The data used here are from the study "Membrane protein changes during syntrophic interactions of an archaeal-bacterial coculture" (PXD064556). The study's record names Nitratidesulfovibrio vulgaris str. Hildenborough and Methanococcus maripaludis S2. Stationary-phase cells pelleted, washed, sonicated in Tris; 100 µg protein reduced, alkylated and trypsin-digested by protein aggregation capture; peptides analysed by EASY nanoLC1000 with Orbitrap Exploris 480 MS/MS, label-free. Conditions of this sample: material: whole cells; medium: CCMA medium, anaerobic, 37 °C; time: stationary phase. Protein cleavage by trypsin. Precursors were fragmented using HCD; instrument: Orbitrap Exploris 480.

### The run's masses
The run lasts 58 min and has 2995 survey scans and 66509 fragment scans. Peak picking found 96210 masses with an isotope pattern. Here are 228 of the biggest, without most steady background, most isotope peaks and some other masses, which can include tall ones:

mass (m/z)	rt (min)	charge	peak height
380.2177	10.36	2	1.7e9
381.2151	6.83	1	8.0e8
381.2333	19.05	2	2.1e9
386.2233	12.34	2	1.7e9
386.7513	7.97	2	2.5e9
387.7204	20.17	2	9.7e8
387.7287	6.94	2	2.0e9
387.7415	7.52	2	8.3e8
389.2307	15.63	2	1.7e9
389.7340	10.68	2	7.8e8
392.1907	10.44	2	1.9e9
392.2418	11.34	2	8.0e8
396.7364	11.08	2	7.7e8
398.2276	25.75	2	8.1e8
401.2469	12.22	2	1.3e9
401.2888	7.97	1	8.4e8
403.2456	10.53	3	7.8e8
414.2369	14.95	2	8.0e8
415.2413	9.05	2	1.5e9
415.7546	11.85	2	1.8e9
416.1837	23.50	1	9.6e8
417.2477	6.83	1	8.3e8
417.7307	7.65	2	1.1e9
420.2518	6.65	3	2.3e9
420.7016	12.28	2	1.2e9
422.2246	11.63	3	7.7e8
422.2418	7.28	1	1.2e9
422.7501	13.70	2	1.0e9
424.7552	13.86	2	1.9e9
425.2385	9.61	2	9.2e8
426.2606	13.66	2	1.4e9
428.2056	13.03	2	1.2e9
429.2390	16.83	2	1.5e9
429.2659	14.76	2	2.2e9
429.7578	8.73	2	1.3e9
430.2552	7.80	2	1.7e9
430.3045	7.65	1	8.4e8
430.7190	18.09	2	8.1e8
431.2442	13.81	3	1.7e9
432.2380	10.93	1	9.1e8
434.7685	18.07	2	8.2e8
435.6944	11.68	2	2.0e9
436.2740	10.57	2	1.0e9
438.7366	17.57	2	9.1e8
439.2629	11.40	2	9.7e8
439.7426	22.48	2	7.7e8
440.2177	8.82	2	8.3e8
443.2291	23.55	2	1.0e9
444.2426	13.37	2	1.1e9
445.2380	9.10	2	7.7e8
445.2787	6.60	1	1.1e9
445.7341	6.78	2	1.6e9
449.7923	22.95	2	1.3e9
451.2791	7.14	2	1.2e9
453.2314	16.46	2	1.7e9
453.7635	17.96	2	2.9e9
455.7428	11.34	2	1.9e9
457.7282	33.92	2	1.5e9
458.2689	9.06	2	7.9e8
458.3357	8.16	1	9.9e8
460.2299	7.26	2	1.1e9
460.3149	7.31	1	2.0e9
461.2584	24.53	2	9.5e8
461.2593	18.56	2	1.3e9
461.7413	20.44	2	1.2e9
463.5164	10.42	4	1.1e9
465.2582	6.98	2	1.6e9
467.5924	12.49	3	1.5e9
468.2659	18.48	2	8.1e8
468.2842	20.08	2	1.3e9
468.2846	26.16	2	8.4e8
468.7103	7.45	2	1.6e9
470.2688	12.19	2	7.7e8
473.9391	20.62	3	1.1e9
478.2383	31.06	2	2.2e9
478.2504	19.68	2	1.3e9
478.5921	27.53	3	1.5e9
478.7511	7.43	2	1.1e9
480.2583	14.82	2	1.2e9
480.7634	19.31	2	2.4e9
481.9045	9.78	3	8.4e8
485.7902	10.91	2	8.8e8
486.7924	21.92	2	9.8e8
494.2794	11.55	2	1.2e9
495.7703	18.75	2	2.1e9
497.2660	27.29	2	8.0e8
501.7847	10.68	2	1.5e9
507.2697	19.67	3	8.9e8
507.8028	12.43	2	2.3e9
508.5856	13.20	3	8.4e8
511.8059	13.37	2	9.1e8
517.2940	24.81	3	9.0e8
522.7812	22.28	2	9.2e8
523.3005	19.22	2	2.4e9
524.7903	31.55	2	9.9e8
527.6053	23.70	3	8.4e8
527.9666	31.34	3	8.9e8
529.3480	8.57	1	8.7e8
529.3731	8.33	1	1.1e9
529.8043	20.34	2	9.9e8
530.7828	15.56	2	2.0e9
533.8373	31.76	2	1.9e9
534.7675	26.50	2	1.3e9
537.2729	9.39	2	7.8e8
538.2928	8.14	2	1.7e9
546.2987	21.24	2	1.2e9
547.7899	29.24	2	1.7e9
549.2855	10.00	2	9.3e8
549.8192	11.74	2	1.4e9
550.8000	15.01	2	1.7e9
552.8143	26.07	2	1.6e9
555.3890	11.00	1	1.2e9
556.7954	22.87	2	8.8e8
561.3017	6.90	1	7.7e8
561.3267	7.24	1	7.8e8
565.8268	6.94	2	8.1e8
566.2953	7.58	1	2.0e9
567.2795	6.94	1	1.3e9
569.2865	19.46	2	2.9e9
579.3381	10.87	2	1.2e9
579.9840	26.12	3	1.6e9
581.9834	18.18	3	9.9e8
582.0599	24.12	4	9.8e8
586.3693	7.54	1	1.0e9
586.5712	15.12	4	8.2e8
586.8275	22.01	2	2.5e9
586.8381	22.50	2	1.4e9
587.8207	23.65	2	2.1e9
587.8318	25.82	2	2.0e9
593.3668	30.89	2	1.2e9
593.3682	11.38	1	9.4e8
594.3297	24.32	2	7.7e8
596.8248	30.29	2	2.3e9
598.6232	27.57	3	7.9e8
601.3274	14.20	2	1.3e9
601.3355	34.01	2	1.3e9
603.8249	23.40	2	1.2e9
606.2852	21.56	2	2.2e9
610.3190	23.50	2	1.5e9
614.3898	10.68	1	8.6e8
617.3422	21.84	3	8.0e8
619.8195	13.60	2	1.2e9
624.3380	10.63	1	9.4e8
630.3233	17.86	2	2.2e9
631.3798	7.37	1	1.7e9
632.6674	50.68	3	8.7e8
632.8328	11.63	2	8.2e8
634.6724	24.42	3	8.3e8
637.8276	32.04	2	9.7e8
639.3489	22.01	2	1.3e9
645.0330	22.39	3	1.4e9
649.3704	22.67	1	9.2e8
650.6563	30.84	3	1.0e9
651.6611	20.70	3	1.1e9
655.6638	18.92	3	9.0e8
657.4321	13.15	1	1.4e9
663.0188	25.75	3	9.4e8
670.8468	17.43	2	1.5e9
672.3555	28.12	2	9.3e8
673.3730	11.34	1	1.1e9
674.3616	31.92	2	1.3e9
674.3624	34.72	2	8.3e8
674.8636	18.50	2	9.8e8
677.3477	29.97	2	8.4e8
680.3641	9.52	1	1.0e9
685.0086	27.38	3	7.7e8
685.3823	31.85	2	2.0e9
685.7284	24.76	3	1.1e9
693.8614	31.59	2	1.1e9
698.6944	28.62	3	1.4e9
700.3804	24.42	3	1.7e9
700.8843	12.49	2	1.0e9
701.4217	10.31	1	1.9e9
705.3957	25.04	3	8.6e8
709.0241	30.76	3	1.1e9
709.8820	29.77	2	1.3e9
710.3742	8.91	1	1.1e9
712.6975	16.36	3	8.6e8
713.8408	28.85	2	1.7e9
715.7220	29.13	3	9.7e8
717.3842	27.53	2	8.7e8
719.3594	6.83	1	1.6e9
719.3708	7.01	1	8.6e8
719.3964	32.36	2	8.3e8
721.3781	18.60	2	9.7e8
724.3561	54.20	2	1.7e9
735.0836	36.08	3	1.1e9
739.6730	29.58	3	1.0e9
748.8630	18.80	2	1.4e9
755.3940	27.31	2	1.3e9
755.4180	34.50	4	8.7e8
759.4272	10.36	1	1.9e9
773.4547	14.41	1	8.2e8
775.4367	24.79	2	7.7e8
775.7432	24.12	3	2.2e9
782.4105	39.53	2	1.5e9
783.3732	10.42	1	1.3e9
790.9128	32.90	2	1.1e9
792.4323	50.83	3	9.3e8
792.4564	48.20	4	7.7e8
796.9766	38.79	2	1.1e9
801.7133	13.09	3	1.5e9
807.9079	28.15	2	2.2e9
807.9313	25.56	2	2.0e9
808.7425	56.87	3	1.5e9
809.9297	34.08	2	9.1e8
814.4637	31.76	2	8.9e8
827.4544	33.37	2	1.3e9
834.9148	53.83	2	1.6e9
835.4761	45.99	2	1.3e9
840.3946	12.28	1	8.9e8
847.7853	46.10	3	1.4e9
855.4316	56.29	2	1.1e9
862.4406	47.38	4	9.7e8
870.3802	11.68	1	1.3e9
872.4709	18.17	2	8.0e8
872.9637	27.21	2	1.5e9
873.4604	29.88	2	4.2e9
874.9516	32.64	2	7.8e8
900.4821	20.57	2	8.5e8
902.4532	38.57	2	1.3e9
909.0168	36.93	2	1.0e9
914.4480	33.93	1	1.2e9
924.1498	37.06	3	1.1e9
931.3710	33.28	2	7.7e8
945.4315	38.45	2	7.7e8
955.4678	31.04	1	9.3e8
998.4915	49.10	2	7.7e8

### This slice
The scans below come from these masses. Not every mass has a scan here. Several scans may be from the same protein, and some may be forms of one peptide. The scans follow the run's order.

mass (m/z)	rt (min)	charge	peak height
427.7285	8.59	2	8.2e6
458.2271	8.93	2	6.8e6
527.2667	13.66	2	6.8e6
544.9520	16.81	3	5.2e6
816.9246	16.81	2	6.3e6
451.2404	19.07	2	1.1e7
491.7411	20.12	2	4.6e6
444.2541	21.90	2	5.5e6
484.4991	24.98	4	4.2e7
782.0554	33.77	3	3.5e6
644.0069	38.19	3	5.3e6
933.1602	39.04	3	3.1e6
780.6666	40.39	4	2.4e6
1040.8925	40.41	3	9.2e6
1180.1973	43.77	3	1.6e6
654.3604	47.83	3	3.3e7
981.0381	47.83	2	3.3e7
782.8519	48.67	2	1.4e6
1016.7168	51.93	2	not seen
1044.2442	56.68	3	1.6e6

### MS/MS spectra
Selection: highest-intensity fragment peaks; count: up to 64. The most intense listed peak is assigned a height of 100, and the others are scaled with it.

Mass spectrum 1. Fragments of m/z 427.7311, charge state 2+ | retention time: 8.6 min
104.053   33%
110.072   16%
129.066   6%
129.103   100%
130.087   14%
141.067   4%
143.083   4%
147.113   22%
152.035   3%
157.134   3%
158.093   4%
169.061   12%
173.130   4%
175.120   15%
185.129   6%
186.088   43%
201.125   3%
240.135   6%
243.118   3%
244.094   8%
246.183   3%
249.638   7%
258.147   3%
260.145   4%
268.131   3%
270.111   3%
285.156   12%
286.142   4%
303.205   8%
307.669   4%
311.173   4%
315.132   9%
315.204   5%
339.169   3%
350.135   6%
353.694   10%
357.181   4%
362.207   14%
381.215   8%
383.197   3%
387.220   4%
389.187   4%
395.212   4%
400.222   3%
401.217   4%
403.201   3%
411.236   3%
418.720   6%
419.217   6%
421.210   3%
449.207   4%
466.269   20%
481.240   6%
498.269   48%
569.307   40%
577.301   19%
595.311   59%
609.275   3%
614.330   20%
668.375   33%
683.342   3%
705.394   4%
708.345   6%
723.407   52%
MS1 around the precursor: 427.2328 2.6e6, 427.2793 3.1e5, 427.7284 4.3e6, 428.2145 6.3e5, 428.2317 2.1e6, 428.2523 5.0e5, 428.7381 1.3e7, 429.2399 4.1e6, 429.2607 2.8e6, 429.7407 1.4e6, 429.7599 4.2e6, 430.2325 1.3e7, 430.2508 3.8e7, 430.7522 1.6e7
Peak annotations: 147.113 = y1 | 246.183 = y2 | 303.205 = y3 | 466.269 = y4 | 595.311 = y5 | 723.407 = y6 | 362.207 = y6++ | 260.145 = b2 | 389.187 = b3 | 609.275 = b5 | 708.345 = b6 | 129.103 = y1-H2O | 130.087 = y1-NH3 | 577.301 = y5-H2O | 705.394 = y6-H2O | 353.694 = y6-NH3++ | 243.118 = b2-NH3 | 418.720 = precursor-H2O++ | 419.217 = precursor-NH3++ | 350.135 = EYG internal | 403.201 = KEY-H2O internal | 421.210 = KEY internal | 449.207 = EYGV internal | 104.053 = immonium M
Candidates:
* MKEYGVK, 90%

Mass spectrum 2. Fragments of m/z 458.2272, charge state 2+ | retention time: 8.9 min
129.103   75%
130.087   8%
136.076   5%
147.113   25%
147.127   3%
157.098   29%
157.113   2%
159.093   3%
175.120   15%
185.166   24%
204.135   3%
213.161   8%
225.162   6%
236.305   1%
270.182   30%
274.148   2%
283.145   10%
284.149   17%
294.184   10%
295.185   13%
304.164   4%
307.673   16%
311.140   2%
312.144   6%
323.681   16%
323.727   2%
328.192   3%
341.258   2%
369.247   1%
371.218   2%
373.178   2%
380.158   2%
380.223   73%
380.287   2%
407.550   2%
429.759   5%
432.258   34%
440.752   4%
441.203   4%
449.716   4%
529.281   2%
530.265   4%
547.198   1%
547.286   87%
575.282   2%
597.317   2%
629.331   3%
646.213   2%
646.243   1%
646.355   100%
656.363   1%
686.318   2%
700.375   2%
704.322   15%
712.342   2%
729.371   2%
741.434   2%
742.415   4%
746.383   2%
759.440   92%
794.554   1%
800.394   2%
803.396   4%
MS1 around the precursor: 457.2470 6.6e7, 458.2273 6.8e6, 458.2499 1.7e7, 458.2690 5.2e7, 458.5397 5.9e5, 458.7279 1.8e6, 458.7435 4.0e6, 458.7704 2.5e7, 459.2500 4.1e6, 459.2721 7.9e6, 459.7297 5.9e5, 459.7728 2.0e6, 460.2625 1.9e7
Peak annotations: -
Candidates: no reliable match

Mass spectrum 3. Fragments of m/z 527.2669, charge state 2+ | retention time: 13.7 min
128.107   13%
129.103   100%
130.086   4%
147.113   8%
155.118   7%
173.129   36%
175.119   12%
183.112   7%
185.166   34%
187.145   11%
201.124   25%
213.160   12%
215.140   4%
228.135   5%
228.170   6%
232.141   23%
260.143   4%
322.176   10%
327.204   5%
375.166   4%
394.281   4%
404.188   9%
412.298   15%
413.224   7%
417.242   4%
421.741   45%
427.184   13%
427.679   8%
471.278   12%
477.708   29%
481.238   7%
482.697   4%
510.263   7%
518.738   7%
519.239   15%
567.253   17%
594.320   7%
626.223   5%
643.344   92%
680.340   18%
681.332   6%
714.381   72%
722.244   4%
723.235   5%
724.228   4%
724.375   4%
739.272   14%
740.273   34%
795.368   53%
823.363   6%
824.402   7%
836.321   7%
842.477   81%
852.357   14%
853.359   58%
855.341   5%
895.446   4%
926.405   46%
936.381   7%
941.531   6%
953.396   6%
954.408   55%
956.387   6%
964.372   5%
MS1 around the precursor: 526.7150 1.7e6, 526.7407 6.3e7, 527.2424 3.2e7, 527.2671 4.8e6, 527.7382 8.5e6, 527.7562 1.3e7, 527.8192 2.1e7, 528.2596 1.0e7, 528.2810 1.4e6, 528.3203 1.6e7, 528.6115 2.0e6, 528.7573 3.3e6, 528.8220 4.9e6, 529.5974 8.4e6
Peak annotations: 147.113 = y1 | 481.238 = y4 | 594.320 = y5 | 824.402 = y7 | 895.446 = y8 | 129.103 = y1-H2O | 130.086 = y1-NH3
Candidates:
* GTATEIGNYK, 90%

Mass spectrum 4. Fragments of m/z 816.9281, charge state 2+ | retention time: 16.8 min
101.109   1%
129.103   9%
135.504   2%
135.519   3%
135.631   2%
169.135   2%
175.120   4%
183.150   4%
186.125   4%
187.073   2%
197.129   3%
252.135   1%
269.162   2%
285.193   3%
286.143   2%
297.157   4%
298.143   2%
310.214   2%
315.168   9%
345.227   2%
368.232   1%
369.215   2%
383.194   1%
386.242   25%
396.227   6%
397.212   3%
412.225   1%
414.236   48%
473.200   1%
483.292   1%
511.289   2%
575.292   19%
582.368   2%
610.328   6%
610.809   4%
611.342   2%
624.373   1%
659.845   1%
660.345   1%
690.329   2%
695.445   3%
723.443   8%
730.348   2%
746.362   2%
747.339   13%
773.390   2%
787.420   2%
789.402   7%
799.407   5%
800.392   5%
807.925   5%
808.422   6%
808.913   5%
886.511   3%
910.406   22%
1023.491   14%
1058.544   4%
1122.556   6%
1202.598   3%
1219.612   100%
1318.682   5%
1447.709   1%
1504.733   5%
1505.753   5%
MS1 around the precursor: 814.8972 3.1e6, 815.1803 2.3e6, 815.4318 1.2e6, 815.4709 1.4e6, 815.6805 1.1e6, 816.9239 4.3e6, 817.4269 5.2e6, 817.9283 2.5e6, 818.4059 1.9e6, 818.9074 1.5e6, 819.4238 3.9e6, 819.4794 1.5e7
Peak annotations: 175.120 = y1 | 575.292 = y5 | 747.339 = y7 | 910.406 = y8 | 1023.491 = y9 | 1122.556 = y10 | 1219.612 = y11 | 1318.682 = y12 | 659.845 = y12++ | 1504.733 = y14 | 186.125 = b2 | 315.168 = b3 | 414.236 = b4 | 511.289 = b5 | 723.443 = b7 | 886.511 = b8 | 297.157 = b3-H2O | 298.143 = b3-NH3 | 396.227 = b4-H2O | 397.212 = b4-NH3 | 101.109 = a1 | 386.242 = a4 | 483.292 = a5 | 695.445 = a7 | 807.925 = precursor-H2O++ | 169.135 = VP-CO internal | 187.073 = GE internal | 197.129 = VP internal | 286.143 = GEV internal | 310.214 = PVI internal | 383.194 = GEVP internal | 660.345 = y12++ iso1 | 808.422 = precursor-H2O++ iso1
Candidates:
* KGEVPVIYGDGNQTR, 99%

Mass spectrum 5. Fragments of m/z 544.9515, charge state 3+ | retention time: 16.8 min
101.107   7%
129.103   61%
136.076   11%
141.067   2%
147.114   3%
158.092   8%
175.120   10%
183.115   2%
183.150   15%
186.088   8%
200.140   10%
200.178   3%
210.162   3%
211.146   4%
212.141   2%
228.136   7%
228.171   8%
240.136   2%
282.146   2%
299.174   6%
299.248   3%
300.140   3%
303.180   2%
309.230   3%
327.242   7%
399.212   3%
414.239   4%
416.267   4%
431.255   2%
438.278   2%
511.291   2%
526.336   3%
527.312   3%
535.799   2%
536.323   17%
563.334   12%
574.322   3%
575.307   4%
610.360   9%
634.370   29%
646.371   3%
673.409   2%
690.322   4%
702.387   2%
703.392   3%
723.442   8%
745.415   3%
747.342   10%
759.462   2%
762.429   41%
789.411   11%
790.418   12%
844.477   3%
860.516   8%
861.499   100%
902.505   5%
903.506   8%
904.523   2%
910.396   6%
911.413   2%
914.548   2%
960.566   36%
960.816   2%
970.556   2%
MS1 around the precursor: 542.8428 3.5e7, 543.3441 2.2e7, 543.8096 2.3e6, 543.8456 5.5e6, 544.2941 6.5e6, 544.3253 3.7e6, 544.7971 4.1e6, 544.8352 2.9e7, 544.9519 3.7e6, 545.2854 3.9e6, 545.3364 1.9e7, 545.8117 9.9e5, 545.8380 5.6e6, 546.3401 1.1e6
Same neutral mass as scan 4, at another charge and at about the same time. The peaks in common include scan 4's b4, b5, b7, y1 and y7.
Peak annotations: 175.120 = y1 | 690.322 = y6 | 747.342 = y7 | 414.239 = b4 | 511.291 = b5 | 610.360 = b6 | 723.442 = b7 | 158.092 = y1-NH3 | 101.107 = a1 | 136.076 = immonium Y
Candidates:
* KGEVPVIYGDGNQTR, 90%
Further peaks fit a co-eluting peptide: KVVQAFLQR [z=2] - 228.171 = b2 | 303.180 = y2 | 327.242 = b3 | 416.267 = y3 | 526.336 = b5 | 563.334 = y4 | 634.370 = y5 | 673.409 = b6 | 762.429 = y6 | 861.499 = y7 | 914.548 = b8 | 960.566 = y8

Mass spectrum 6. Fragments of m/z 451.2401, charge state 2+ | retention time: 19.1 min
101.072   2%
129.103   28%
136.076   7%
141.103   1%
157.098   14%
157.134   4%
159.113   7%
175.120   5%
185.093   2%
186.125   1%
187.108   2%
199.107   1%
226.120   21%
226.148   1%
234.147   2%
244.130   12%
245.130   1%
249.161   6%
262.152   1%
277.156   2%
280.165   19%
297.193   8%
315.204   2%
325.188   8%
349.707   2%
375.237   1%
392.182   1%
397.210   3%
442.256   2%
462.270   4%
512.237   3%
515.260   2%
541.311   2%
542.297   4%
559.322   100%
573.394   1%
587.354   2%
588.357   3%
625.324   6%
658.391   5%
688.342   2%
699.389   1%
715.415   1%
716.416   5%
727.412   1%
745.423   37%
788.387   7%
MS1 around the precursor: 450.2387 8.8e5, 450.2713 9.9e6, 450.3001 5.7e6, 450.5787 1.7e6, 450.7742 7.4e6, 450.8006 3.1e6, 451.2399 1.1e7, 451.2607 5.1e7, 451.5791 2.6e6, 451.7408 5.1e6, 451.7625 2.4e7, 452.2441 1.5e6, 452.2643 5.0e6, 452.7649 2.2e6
Peak annotations: 234.147 = y2 | 397.210 = y3 | 512.237 = y4 | 625.324 = y5 | 788.387 = y6 | 277.156 = b2 | 129.103 = y1-H2O | 249.161 = a2 | 136.076 = immonium Y
Candidates:
* IYIDYSK, 65%
* LYIDYSK, 25%
Further peaks fit a co-eluting peptide: GVSVPSISR [z=2] - 157.098 = b2 | 175.120 = y1 | 244.130 = b3 | 262.152 = y2 | 375.237 = y3 | 462.270 = y4 | 559.322 = y5 | 658.391 = y6 | 745.423 = y7

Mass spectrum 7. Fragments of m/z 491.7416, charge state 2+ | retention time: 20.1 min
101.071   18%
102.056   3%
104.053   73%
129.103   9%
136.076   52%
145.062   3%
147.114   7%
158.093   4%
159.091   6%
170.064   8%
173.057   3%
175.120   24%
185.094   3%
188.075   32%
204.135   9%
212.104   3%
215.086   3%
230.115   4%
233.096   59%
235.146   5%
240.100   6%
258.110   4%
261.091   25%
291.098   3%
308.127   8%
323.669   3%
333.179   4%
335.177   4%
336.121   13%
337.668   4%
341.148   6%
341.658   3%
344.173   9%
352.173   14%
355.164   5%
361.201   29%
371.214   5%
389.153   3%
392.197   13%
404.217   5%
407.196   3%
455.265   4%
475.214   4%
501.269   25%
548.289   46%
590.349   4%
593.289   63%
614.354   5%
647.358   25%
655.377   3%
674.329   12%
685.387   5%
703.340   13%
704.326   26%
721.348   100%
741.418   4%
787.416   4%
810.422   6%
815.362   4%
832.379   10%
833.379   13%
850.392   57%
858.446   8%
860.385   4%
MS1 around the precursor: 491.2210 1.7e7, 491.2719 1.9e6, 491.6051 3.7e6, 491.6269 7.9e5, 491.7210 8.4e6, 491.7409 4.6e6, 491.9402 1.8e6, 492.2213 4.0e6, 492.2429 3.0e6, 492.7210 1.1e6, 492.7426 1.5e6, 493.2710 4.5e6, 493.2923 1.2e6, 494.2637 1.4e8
Peak annotations: -
Candidates: no reliable match
A peptide near this m/z would explain some peaks: YERPQIALPAGEK [z=3] - 147.114 = y1 | 333.179 = y3 | 404.217 = y4 | 501.269 = y5 | 614.354 = y6 | 674.329 = b5 | 685.387 = y7 | 858.446 = b7

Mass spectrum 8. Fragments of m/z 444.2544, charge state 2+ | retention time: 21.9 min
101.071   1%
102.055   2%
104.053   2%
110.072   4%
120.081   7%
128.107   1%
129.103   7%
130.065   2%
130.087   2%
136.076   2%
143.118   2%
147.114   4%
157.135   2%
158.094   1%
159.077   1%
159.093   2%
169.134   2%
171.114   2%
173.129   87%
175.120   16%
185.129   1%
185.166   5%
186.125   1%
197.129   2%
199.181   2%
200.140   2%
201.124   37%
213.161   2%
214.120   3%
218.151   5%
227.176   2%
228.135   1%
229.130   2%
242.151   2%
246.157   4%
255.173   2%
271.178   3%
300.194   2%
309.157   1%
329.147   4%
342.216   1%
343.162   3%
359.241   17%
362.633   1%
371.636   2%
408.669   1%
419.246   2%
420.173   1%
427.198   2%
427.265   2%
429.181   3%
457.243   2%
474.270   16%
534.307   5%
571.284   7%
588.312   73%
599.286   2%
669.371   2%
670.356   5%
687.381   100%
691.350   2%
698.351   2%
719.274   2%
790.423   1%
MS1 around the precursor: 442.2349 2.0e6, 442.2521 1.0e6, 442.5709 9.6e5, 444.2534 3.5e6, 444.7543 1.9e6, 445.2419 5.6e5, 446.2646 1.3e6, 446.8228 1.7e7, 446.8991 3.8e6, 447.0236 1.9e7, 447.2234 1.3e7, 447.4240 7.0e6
Peak annotations: 175.120 = y1 | 246.157 = y2 | 359.241 = y3 | 474.270 = y4 | 588.312 = y5 | 687.381 = y6 | 201.124 = b2 | 300.194 = b3 | 158.094 = y1-NH3 | 229.130 = y2-NH3 | 342.216 = y3-NH3 | 457.243 = y4-NH3 | 571.284 = y5-NH3 | 669.371 = y6-H2O | 670.356 = y6-NH3 | 173.129 = a2 | 157.135 = LA-CO internal | 185.129 = LA internal | 185.166 = LV-CO internal | 186.125 = VN-CO internal | 213.161 = LV internal | 214.120 = VN internal | 329.147 = VND internal | 343.162 = NDL internal
Candidates:
* SLVNDLAR, 99%

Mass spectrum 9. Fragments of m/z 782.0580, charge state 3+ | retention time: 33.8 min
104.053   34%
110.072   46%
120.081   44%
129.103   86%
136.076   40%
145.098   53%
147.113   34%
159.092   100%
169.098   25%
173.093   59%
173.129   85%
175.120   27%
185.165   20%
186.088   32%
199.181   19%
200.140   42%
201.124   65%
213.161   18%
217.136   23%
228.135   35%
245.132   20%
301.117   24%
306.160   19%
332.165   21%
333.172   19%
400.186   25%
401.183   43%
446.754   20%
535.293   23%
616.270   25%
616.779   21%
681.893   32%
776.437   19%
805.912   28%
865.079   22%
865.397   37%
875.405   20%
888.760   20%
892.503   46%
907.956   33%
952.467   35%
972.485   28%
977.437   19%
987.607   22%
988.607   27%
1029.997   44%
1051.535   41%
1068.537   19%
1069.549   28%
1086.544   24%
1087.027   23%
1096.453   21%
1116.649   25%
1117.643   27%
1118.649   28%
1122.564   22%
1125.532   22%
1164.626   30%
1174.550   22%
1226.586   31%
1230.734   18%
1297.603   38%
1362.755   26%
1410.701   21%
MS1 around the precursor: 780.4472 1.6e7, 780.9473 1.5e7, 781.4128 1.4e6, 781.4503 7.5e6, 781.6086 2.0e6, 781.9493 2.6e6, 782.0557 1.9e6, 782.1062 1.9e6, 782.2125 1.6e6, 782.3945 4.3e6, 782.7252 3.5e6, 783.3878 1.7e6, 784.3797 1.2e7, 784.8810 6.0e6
Peak annotations: 175.120 = y1 | 1125.532 = y10 | 1226.586 = y11 | 1297.603 = y12 | 1410.701 = y13 | 805.912 = y15++ | 907.956 = y17++ | 972.485 = y18++ | 1029.997 = y19++ | 1086.544 = y20++ | 173.093 = b2 | 145.098 = a2 | 110.072 = immonium H | 120.081 = immonium F
Candidates:
* TAIDEGFTVLATGHNLDDEVAR, 90%

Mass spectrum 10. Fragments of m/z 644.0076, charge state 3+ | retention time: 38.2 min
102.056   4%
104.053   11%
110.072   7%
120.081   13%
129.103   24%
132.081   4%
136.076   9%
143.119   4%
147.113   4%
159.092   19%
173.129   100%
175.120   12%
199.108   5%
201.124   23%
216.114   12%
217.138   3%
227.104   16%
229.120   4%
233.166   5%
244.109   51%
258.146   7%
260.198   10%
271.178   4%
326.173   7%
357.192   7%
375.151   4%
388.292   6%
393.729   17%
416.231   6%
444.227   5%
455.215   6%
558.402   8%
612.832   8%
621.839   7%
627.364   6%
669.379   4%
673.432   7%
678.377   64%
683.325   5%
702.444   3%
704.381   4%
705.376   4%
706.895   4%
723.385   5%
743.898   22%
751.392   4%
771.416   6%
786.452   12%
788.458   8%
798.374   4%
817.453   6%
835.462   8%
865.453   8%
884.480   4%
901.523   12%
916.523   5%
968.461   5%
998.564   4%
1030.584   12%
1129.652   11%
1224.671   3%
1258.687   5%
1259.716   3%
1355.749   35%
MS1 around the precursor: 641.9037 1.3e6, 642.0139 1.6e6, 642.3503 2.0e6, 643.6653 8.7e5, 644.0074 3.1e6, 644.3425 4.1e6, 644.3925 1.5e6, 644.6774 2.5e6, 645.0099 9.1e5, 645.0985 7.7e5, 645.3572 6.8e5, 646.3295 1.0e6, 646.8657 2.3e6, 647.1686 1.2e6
Peak annotations: 260.198 = y2 | 388.292 = y3 | 558.402 = y5 | 673.432 = y6 | 788.458 = y7 | 1030.584 = y9 | 1129.652 = y10 | 1258.687 = y11 | 1355.749 = y12 | 678.377 = y12++ | 743.898 = y13++ | 865.453 = y15++ | 201.124 = b2 | 258.146 = b3 | 444.227 = b4 | 669.379 = y12-H2O++ | 173.129 = a2 | 416.231 = a4 | 199.108 = PE-CO internal | 216.114 = GW-CO internal | 227.104 = PE internal | 229.120 = EV internal | 244.109 = GW internal | 326.173 = PEV internal | 357.192 = LGW internal | 375.151 = GWM internal | 455.215 = PEVE internal | 683.325 = PEVELD internal | 102.056 = immonium E | 104.053 = immonium M | 159.092 = immonium W
Candidates:
* SLGWMPEVELDDGIKKI, 99%

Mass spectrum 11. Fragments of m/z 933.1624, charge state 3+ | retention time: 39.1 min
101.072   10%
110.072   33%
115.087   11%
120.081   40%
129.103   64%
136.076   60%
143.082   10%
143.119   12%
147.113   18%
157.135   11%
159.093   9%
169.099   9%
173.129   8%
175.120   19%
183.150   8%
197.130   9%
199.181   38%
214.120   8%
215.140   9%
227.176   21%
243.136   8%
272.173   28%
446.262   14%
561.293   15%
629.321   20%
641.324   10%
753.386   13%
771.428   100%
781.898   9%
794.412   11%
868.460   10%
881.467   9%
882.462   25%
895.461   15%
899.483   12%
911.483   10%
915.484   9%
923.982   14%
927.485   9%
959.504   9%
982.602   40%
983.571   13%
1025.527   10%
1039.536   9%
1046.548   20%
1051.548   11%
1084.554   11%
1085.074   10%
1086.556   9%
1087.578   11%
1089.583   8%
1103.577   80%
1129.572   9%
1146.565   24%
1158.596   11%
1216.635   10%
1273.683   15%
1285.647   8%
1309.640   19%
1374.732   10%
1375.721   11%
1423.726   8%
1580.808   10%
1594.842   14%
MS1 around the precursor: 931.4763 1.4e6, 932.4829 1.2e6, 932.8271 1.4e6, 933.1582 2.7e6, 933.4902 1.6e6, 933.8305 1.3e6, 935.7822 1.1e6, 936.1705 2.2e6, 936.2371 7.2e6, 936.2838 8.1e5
Peak annotations: 147.113 = y1 | 446.262 = y4 | 561.293 = y5 | 771.428 = y7 | 899.483 = y8 | 1046.548 = y9 | 1103.577 = y10 | 1216.635 = y11 | 1273.683 = y12 | 1374.732 = y13 | 1084.554 = y19++ | 1285.647 = y23++ | 227.176 = b2 | 629.321 = b6 | 1146.565 = b10 | 1309.640 = b11 | 1580.808 = b14 | 129.103 = y1-H2O | 881.467 = y8-H2O | 882.462 = y8-NH3 | 1086.556 = y10-NH3 | 753.386 = b13-H2O++ | 781.898 = b14-H2O++ | 199.181 = a2 | 197.130 = LT-H2O internal | 215.140 = LT internal | 243.136 = IE internal | 794.412 = PEKYYL internal | 101.072 = immonium Q | 120.081 = immonium F | 136.076 = immonium Y
Candidates:
* LIESADPEKYYLTGIGFQPIDEGLK with an M+1 precursor, 99%

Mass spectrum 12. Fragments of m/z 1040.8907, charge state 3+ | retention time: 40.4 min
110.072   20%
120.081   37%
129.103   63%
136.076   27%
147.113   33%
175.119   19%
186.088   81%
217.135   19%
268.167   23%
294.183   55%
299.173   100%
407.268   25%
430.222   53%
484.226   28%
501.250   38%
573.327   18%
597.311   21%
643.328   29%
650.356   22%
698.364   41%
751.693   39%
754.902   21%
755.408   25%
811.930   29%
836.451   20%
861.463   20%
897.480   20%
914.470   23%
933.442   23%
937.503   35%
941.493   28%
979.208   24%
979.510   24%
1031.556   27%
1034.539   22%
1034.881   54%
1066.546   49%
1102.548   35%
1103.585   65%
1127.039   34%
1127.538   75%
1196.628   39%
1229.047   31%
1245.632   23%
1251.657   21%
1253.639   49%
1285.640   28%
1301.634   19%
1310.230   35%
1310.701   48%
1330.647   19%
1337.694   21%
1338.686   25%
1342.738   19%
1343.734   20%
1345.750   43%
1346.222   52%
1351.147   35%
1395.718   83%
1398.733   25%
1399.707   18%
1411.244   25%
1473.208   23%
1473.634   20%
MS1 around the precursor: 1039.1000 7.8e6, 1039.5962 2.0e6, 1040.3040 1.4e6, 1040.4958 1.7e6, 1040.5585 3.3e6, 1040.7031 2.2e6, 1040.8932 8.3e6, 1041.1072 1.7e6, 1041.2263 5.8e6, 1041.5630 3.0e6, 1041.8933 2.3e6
Peak annotations: 147.113 = y1 | 294.183 = y2 | 407.268 = y3 | 650.356 = y5 | 836.451 = y7 | 937.503 = y8 | 1066.546 = y9 | 1251.657 = y11 | 1338.686 = y12 | 1395.718 = y13 | 698.364 = y13++ | 754.902 = y14++ | 811.930 = y15++ | 861.463 = y16++ | 1103.585 = y20++ | 1196.628 = y21++ | 1253.639 = y22++ | 1411.244 = y25++ | 186.088 = b2 | 299.173 = b3 | 501.250 = b5 | 914.470 = b8 | 1285.640 = b11 | 643.328 = b11++ | 1398.733 = b12 | 129.103 = y1-H2O | 484.226 = b5-NH3 | 597.311 = b6-NH3 | 1034.539 = precursor-H2O+++ | 1034.881 = precursor-NH3+++ | 120.081 = immonium F | 755.408 = y14++ iso1
Candidates:
* ANLMALNWKNEIVNIGSGKETSVNELFK with an M+1 precursor, 90%

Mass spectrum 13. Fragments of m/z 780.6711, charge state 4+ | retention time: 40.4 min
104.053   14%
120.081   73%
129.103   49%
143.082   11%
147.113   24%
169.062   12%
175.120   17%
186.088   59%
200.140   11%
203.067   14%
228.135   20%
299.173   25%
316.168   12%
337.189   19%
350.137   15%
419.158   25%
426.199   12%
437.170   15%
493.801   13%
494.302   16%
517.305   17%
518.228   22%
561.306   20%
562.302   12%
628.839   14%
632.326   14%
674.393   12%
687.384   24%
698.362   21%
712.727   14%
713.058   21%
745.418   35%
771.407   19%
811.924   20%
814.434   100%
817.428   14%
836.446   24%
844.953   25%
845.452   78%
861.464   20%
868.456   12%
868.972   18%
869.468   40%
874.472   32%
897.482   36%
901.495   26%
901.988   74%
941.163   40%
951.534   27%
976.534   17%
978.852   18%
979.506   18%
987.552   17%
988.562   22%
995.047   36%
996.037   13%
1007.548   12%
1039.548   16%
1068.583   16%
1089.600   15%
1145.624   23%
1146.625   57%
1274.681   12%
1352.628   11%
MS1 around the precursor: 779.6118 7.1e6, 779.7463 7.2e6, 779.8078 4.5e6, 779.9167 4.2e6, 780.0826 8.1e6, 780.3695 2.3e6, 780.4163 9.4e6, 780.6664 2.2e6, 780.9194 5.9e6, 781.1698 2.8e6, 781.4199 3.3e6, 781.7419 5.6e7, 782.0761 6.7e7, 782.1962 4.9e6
Peak annotations: 147.113 = y1 | 836.446 = y7 | 698.362 = y13++ | 811.924 = y15++ | 861.464 = y16++ | 1039.548 = y19++ | 897.482 = y24+++ | 941.163 = y25+++ | 978.852 = y26+++ | 186.088 = b2 | 299.173 = b3 | 129.103 = y1-H2O | 169.062 = b2-NH3 | 316.168 = LMA internal | 104.053 = immonium M | 120.081 = immonium F
Candidates:
* ANLMALNWKNEIVNIGSGKETSVNELFK, 90%

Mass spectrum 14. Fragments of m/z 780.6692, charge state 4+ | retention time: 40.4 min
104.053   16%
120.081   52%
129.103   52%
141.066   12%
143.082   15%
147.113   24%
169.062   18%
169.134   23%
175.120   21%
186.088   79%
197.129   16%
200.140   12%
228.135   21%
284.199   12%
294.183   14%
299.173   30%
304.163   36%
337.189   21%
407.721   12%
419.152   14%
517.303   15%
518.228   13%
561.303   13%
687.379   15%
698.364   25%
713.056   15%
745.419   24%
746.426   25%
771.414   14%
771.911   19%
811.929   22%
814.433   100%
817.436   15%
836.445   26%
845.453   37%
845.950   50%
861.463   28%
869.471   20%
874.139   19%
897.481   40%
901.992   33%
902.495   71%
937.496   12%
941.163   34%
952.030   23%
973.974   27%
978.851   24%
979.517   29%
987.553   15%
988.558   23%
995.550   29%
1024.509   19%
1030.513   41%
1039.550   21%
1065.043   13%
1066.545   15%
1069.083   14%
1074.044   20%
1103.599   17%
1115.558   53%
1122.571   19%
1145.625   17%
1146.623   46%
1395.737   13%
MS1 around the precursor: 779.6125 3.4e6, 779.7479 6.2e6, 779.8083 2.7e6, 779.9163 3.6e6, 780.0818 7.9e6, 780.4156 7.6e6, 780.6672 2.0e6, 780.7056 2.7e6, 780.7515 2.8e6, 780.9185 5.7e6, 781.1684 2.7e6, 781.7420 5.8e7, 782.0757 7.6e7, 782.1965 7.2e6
The same precursor as scan 13 and at about the same time. The peaks in common include that scan's y7, y13++, y15++, y16++, y19++, y24+++, y25+++ and y26+++.
Peak annotations: 147.113 = y1 | 294.183 = y2 | 836.445 = y7 | 937.496 = y8 | 1066.545 = y9 | 698.364 = y13++ | 811.929 = y15++ | 861.463 = y16++ | 1039.550 = y19++ | 1103.599 = y20++ | 897.481 = y24+++ | 941.163 = y25+++ | 978.851 = y26+++ | 186.088 = b2 | 299.173 = b3 | 129.103 = y1-H2O | 169.062 = b2-NH3 | 104.053 = immonium M | 120.081 = immonium F
Candidates:
* ANLMALNWKNEIVNIGSGKETSVNELFK, 90%

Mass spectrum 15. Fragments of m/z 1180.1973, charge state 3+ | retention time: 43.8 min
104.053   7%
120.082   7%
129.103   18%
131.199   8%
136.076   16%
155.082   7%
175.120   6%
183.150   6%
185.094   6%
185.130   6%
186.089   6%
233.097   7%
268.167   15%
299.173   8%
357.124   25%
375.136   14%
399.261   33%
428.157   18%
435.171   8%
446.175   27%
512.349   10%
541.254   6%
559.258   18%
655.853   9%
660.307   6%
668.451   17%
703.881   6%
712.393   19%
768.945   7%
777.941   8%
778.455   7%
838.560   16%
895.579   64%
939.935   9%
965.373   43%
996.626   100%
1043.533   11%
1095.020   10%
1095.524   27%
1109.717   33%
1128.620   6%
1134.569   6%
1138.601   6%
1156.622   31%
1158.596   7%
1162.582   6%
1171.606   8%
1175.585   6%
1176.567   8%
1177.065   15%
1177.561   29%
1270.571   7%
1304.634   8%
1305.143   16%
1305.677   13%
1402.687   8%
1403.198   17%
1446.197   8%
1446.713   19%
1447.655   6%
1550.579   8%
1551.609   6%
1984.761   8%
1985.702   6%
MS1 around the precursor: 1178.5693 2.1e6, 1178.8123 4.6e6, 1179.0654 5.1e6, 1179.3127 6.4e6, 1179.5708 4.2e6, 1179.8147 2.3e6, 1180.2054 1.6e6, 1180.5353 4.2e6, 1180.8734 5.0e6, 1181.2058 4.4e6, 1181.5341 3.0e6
Peak annotations: -
Candidates: no peptide assigned

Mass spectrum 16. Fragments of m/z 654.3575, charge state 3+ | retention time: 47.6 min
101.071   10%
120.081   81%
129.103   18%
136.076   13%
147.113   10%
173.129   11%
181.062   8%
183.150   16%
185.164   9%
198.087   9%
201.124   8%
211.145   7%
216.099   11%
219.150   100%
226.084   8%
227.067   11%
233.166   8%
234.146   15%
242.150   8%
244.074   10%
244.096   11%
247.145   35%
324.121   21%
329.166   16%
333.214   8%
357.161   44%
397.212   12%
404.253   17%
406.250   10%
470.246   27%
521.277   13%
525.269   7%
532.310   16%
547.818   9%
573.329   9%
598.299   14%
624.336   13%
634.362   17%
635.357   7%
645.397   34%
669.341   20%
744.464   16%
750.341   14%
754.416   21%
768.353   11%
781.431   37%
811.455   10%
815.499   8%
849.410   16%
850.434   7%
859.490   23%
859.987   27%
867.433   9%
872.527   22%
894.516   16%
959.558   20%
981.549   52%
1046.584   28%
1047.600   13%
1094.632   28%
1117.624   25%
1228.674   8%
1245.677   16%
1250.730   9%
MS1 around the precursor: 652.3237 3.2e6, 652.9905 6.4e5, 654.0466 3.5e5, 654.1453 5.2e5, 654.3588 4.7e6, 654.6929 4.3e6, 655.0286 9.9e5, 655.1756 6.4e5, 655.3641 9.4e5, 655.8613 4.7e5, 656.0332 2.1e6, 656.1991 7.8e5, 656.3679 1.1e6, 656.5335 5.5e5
Peak annotations: 147.113 = y1 | 406.250 = y3 | 521.277 = y4 | 634.362 = y5 | 781.431 = y6 | 894.516 = y7 | 981.549 = y8 | 1094.632 = y9 | 547.818 = y9++ | 1250.730 = y11 | 754.416 = y14++ | 859.490 = y16++ | 573.329 = y16+++ | 244.096 = b2 | 768.353 = b8 | 867.433 = b9 | 129.103 = y1-H2O | 226.084 = b2-H2O | 227.067 = b2-NH3 | 324.121 = b3-NH3 | 750.341 = b8-H2O | 849.410 = b9-H2O | 101.071 = a1 | 216.099 = a2 | 397.212 = PLGE internal | 525.269 = PLGEAG internal | 120.081 = immonium F | 859.987 = y16++ iso1
Candidates:
* QDPLGEAGVISIFIDKMK, 99%

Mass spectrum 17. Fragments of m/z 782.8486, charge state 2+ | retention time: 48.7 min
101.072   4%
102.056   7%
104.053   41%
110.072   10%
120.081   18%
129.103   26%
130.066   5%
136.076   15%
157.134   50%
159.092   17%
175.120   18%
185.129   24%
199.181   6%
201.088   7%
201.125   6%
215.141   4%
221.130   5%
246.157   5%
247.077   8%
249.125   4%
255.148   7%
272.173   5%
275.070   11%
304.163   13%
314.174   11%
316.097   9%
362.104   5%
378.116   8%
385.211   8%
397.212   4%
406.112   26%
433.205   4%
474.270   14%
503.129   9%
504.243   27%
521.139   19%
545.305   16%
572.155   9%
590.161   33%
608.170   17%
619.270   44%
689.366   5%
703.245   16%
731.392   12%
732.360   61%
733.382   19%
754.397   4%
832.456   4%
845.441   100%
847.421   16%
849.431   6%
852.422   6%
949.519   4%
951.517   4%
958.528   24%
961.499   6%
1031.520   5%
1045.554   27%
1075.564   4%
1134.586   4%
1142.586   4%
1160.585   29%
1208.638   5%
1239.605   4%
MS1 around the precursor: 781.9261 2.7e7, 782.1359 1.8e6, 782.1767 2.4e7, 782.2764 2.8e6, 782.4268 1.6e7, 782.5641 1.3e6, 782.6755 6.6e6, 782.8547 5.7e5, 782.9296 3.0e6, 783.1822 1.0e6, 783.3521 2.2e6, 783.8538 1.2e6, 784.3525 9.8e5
Peak annotations: -
Candidates: no peptide assigned

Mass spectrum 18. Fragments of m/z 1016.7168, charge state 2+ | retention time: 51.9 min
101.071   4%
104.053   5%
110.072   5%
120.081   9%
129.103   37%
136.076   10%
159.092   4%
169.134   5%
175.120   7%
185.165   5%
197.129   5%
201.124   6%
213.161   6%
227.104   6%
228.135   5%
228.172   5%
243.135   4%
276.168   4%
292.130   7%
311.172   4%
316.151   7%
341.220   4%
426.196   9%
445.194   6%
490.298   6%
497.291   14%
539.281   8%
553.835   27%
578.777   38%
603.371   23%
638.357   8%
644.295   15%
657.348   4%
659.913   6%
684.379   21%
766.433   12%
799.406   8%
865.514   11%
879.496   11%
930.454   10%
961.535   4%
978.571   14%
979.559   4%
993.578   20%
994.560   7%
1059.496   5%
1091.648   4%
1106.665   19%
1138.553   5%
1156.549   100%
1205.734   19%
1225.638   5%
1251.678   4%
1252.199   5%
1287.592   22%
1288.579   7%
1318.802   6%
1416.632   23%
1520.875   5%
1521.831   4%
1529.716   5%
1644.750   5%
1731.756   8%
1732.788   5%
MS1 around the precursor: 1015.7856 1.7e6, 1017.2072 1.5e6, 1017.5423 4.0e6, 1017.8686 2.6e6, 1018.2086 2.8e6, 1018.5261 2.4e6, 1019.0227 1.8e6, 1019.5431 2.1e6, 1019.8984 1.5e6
Peak annotations: -
Candidates: none found
A peptide near this m/z would explain some peaks: KVPVNDIVQLVISDIEMPEMDGHTLTR [z=3] - 175.120 = y1 | 228.172 = b2 | 276.168 = y2 | 490.298 = y4 | 684.379 = y6 | 799.406 = y7 | 865.514 = b8 | 993.578 = b9 | 1156.549 = y10 | 1318.802 = b12 | 1416.632 = y12 | 1520.875 = b14 | 1529.716 = y13

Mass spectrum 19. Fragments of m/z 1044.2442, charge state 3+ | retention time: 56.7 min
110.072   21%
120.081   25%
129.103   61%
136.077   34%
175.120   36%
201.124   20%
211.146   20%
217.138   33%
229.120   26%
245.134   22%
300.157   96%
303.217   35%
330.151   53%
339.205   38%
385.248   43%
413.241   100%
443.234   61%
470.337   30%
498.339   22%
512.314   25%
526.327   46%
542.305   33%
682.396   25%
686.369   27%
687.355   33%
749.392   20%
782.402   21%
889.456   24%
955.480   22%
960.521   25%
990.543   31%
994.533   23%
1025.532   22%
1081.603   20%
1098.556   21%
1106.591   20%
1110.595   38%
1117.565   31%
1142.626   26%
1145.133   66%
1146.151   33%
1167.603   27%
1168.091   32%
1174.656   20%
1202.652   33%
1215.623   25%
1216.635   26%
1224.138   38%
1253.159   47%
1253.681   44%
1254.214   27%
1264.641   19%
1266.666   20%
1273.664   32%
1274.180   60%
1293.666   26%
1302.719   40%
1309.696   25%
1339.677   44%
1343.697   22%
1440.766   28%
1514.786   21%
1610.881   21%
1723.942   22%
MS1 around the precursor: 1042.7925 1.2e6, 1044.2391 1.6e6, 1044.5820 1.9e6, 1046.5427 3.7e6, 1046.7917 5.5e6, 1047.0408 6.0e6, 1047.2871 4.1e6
Peak annotations: 1309.696 = y12 | 1440.766 = y13 | 1610.881 = y15 | 1723.942 = y16 | 1145.133 = y22++ | 1202.652 = y23++ | 1253.159 = y24++ | 1302.719 = y25++ | 300.157 = b3 | 413.241 = b4 | 526.327 = b5 | 1254.214 = b25++ | 129.103 = y1-H2O | 385.248 = a4 | 339.205 = PLQ internal | 120.081 = immonium F
Candidates:
* LADLIVTDPLQAGVIAVMTVADTAKFDITK with an M+1 precursor, 90%

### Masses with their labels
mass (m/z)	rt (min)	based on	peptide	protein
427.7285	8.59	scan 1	MKEYGVK	UDP-glucose 4-epimerase related (Q6LYA1)
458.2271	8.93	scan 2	unknown	-
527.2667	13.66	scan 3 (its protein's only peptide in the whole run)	GTATEIGNYK	Conserved hypothetical archaeal protein (Q6LZN3) (rests on one peptide)
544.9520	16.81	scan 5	KGEVPVIYGDGNQTR	UDP-glucose 4-epimerase related (Q6LYA1)
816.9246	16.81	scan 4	KGEVPVIYGDGNQTR	UDP-glucose 4-epimerase related (Q6LYA1)
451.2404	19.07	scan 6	IYIDYSK (I or L uncertain)	UDP-glucose 4-epimerase related (Q6LYA1)
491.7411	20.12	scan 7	unknown	-
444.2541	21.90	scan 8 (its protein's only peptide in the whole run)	SLVNDLAR	MMP0247 (rests on one peptide)
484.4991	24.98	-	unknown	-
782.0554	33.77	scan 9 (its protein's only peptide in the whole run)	TAIDEGFTVLATGHNLDDEVAR	Uncharacterized protein (Q72FS8) (rests on one peptide)
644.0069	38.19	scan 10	SLGWMPEVELDDGIKKI	UDP-glucose 4-epimerase related (Q6LYA1)
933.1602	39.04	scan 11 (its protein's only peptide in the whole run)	LIESADPEKYYLTGIGFQPIDEGLK with an M+1 precursor	DUF1890 domain-containing protein (Q6LZC8) (rests on one peptide)
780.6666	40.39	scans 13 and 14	ANLMALNWKNEIVNIGSGKETSVNELFK	UDP-glucose 4-epimerase related (Q6LYA1)
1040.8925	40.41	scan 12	ANLMALNWKNEIVNIGSGKETSVNELFK with an M+1 precursor	UDP-glucose 4-epimerase related (Q6LYA1)
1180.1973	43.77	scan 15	unknown	-
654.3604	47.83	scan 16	QDPLGEAGVISIFIDKMK	UDP-glucose 4-epimerase related (Q6LYA1)
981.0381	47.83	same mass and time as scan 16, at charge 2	QDPLGEAGVISIFIDKMK	UDP-glucose 4-epimerase related (Q6LYA1)
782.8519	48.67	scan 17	unknown	-
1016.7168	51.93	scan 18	unknown	-
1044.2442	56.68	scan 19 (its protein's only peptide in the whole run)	LADLIVTDPLQAGVIAVMTVADTAKFDITK with an M+1 precursor	ehbQ (rests on one peptide)

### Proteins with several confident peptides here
- Scans 1, 4, 5, 6, 10, 12, 13, 14 and 16: 6 peptides of UDP-glucose 4-epimerase related (MMP1090, Q6LYA1, Methanococcus maripaludis). These scans cover residues 113-119, 186-218, 229-256, 281-287 and 290-306 of its 306 residues.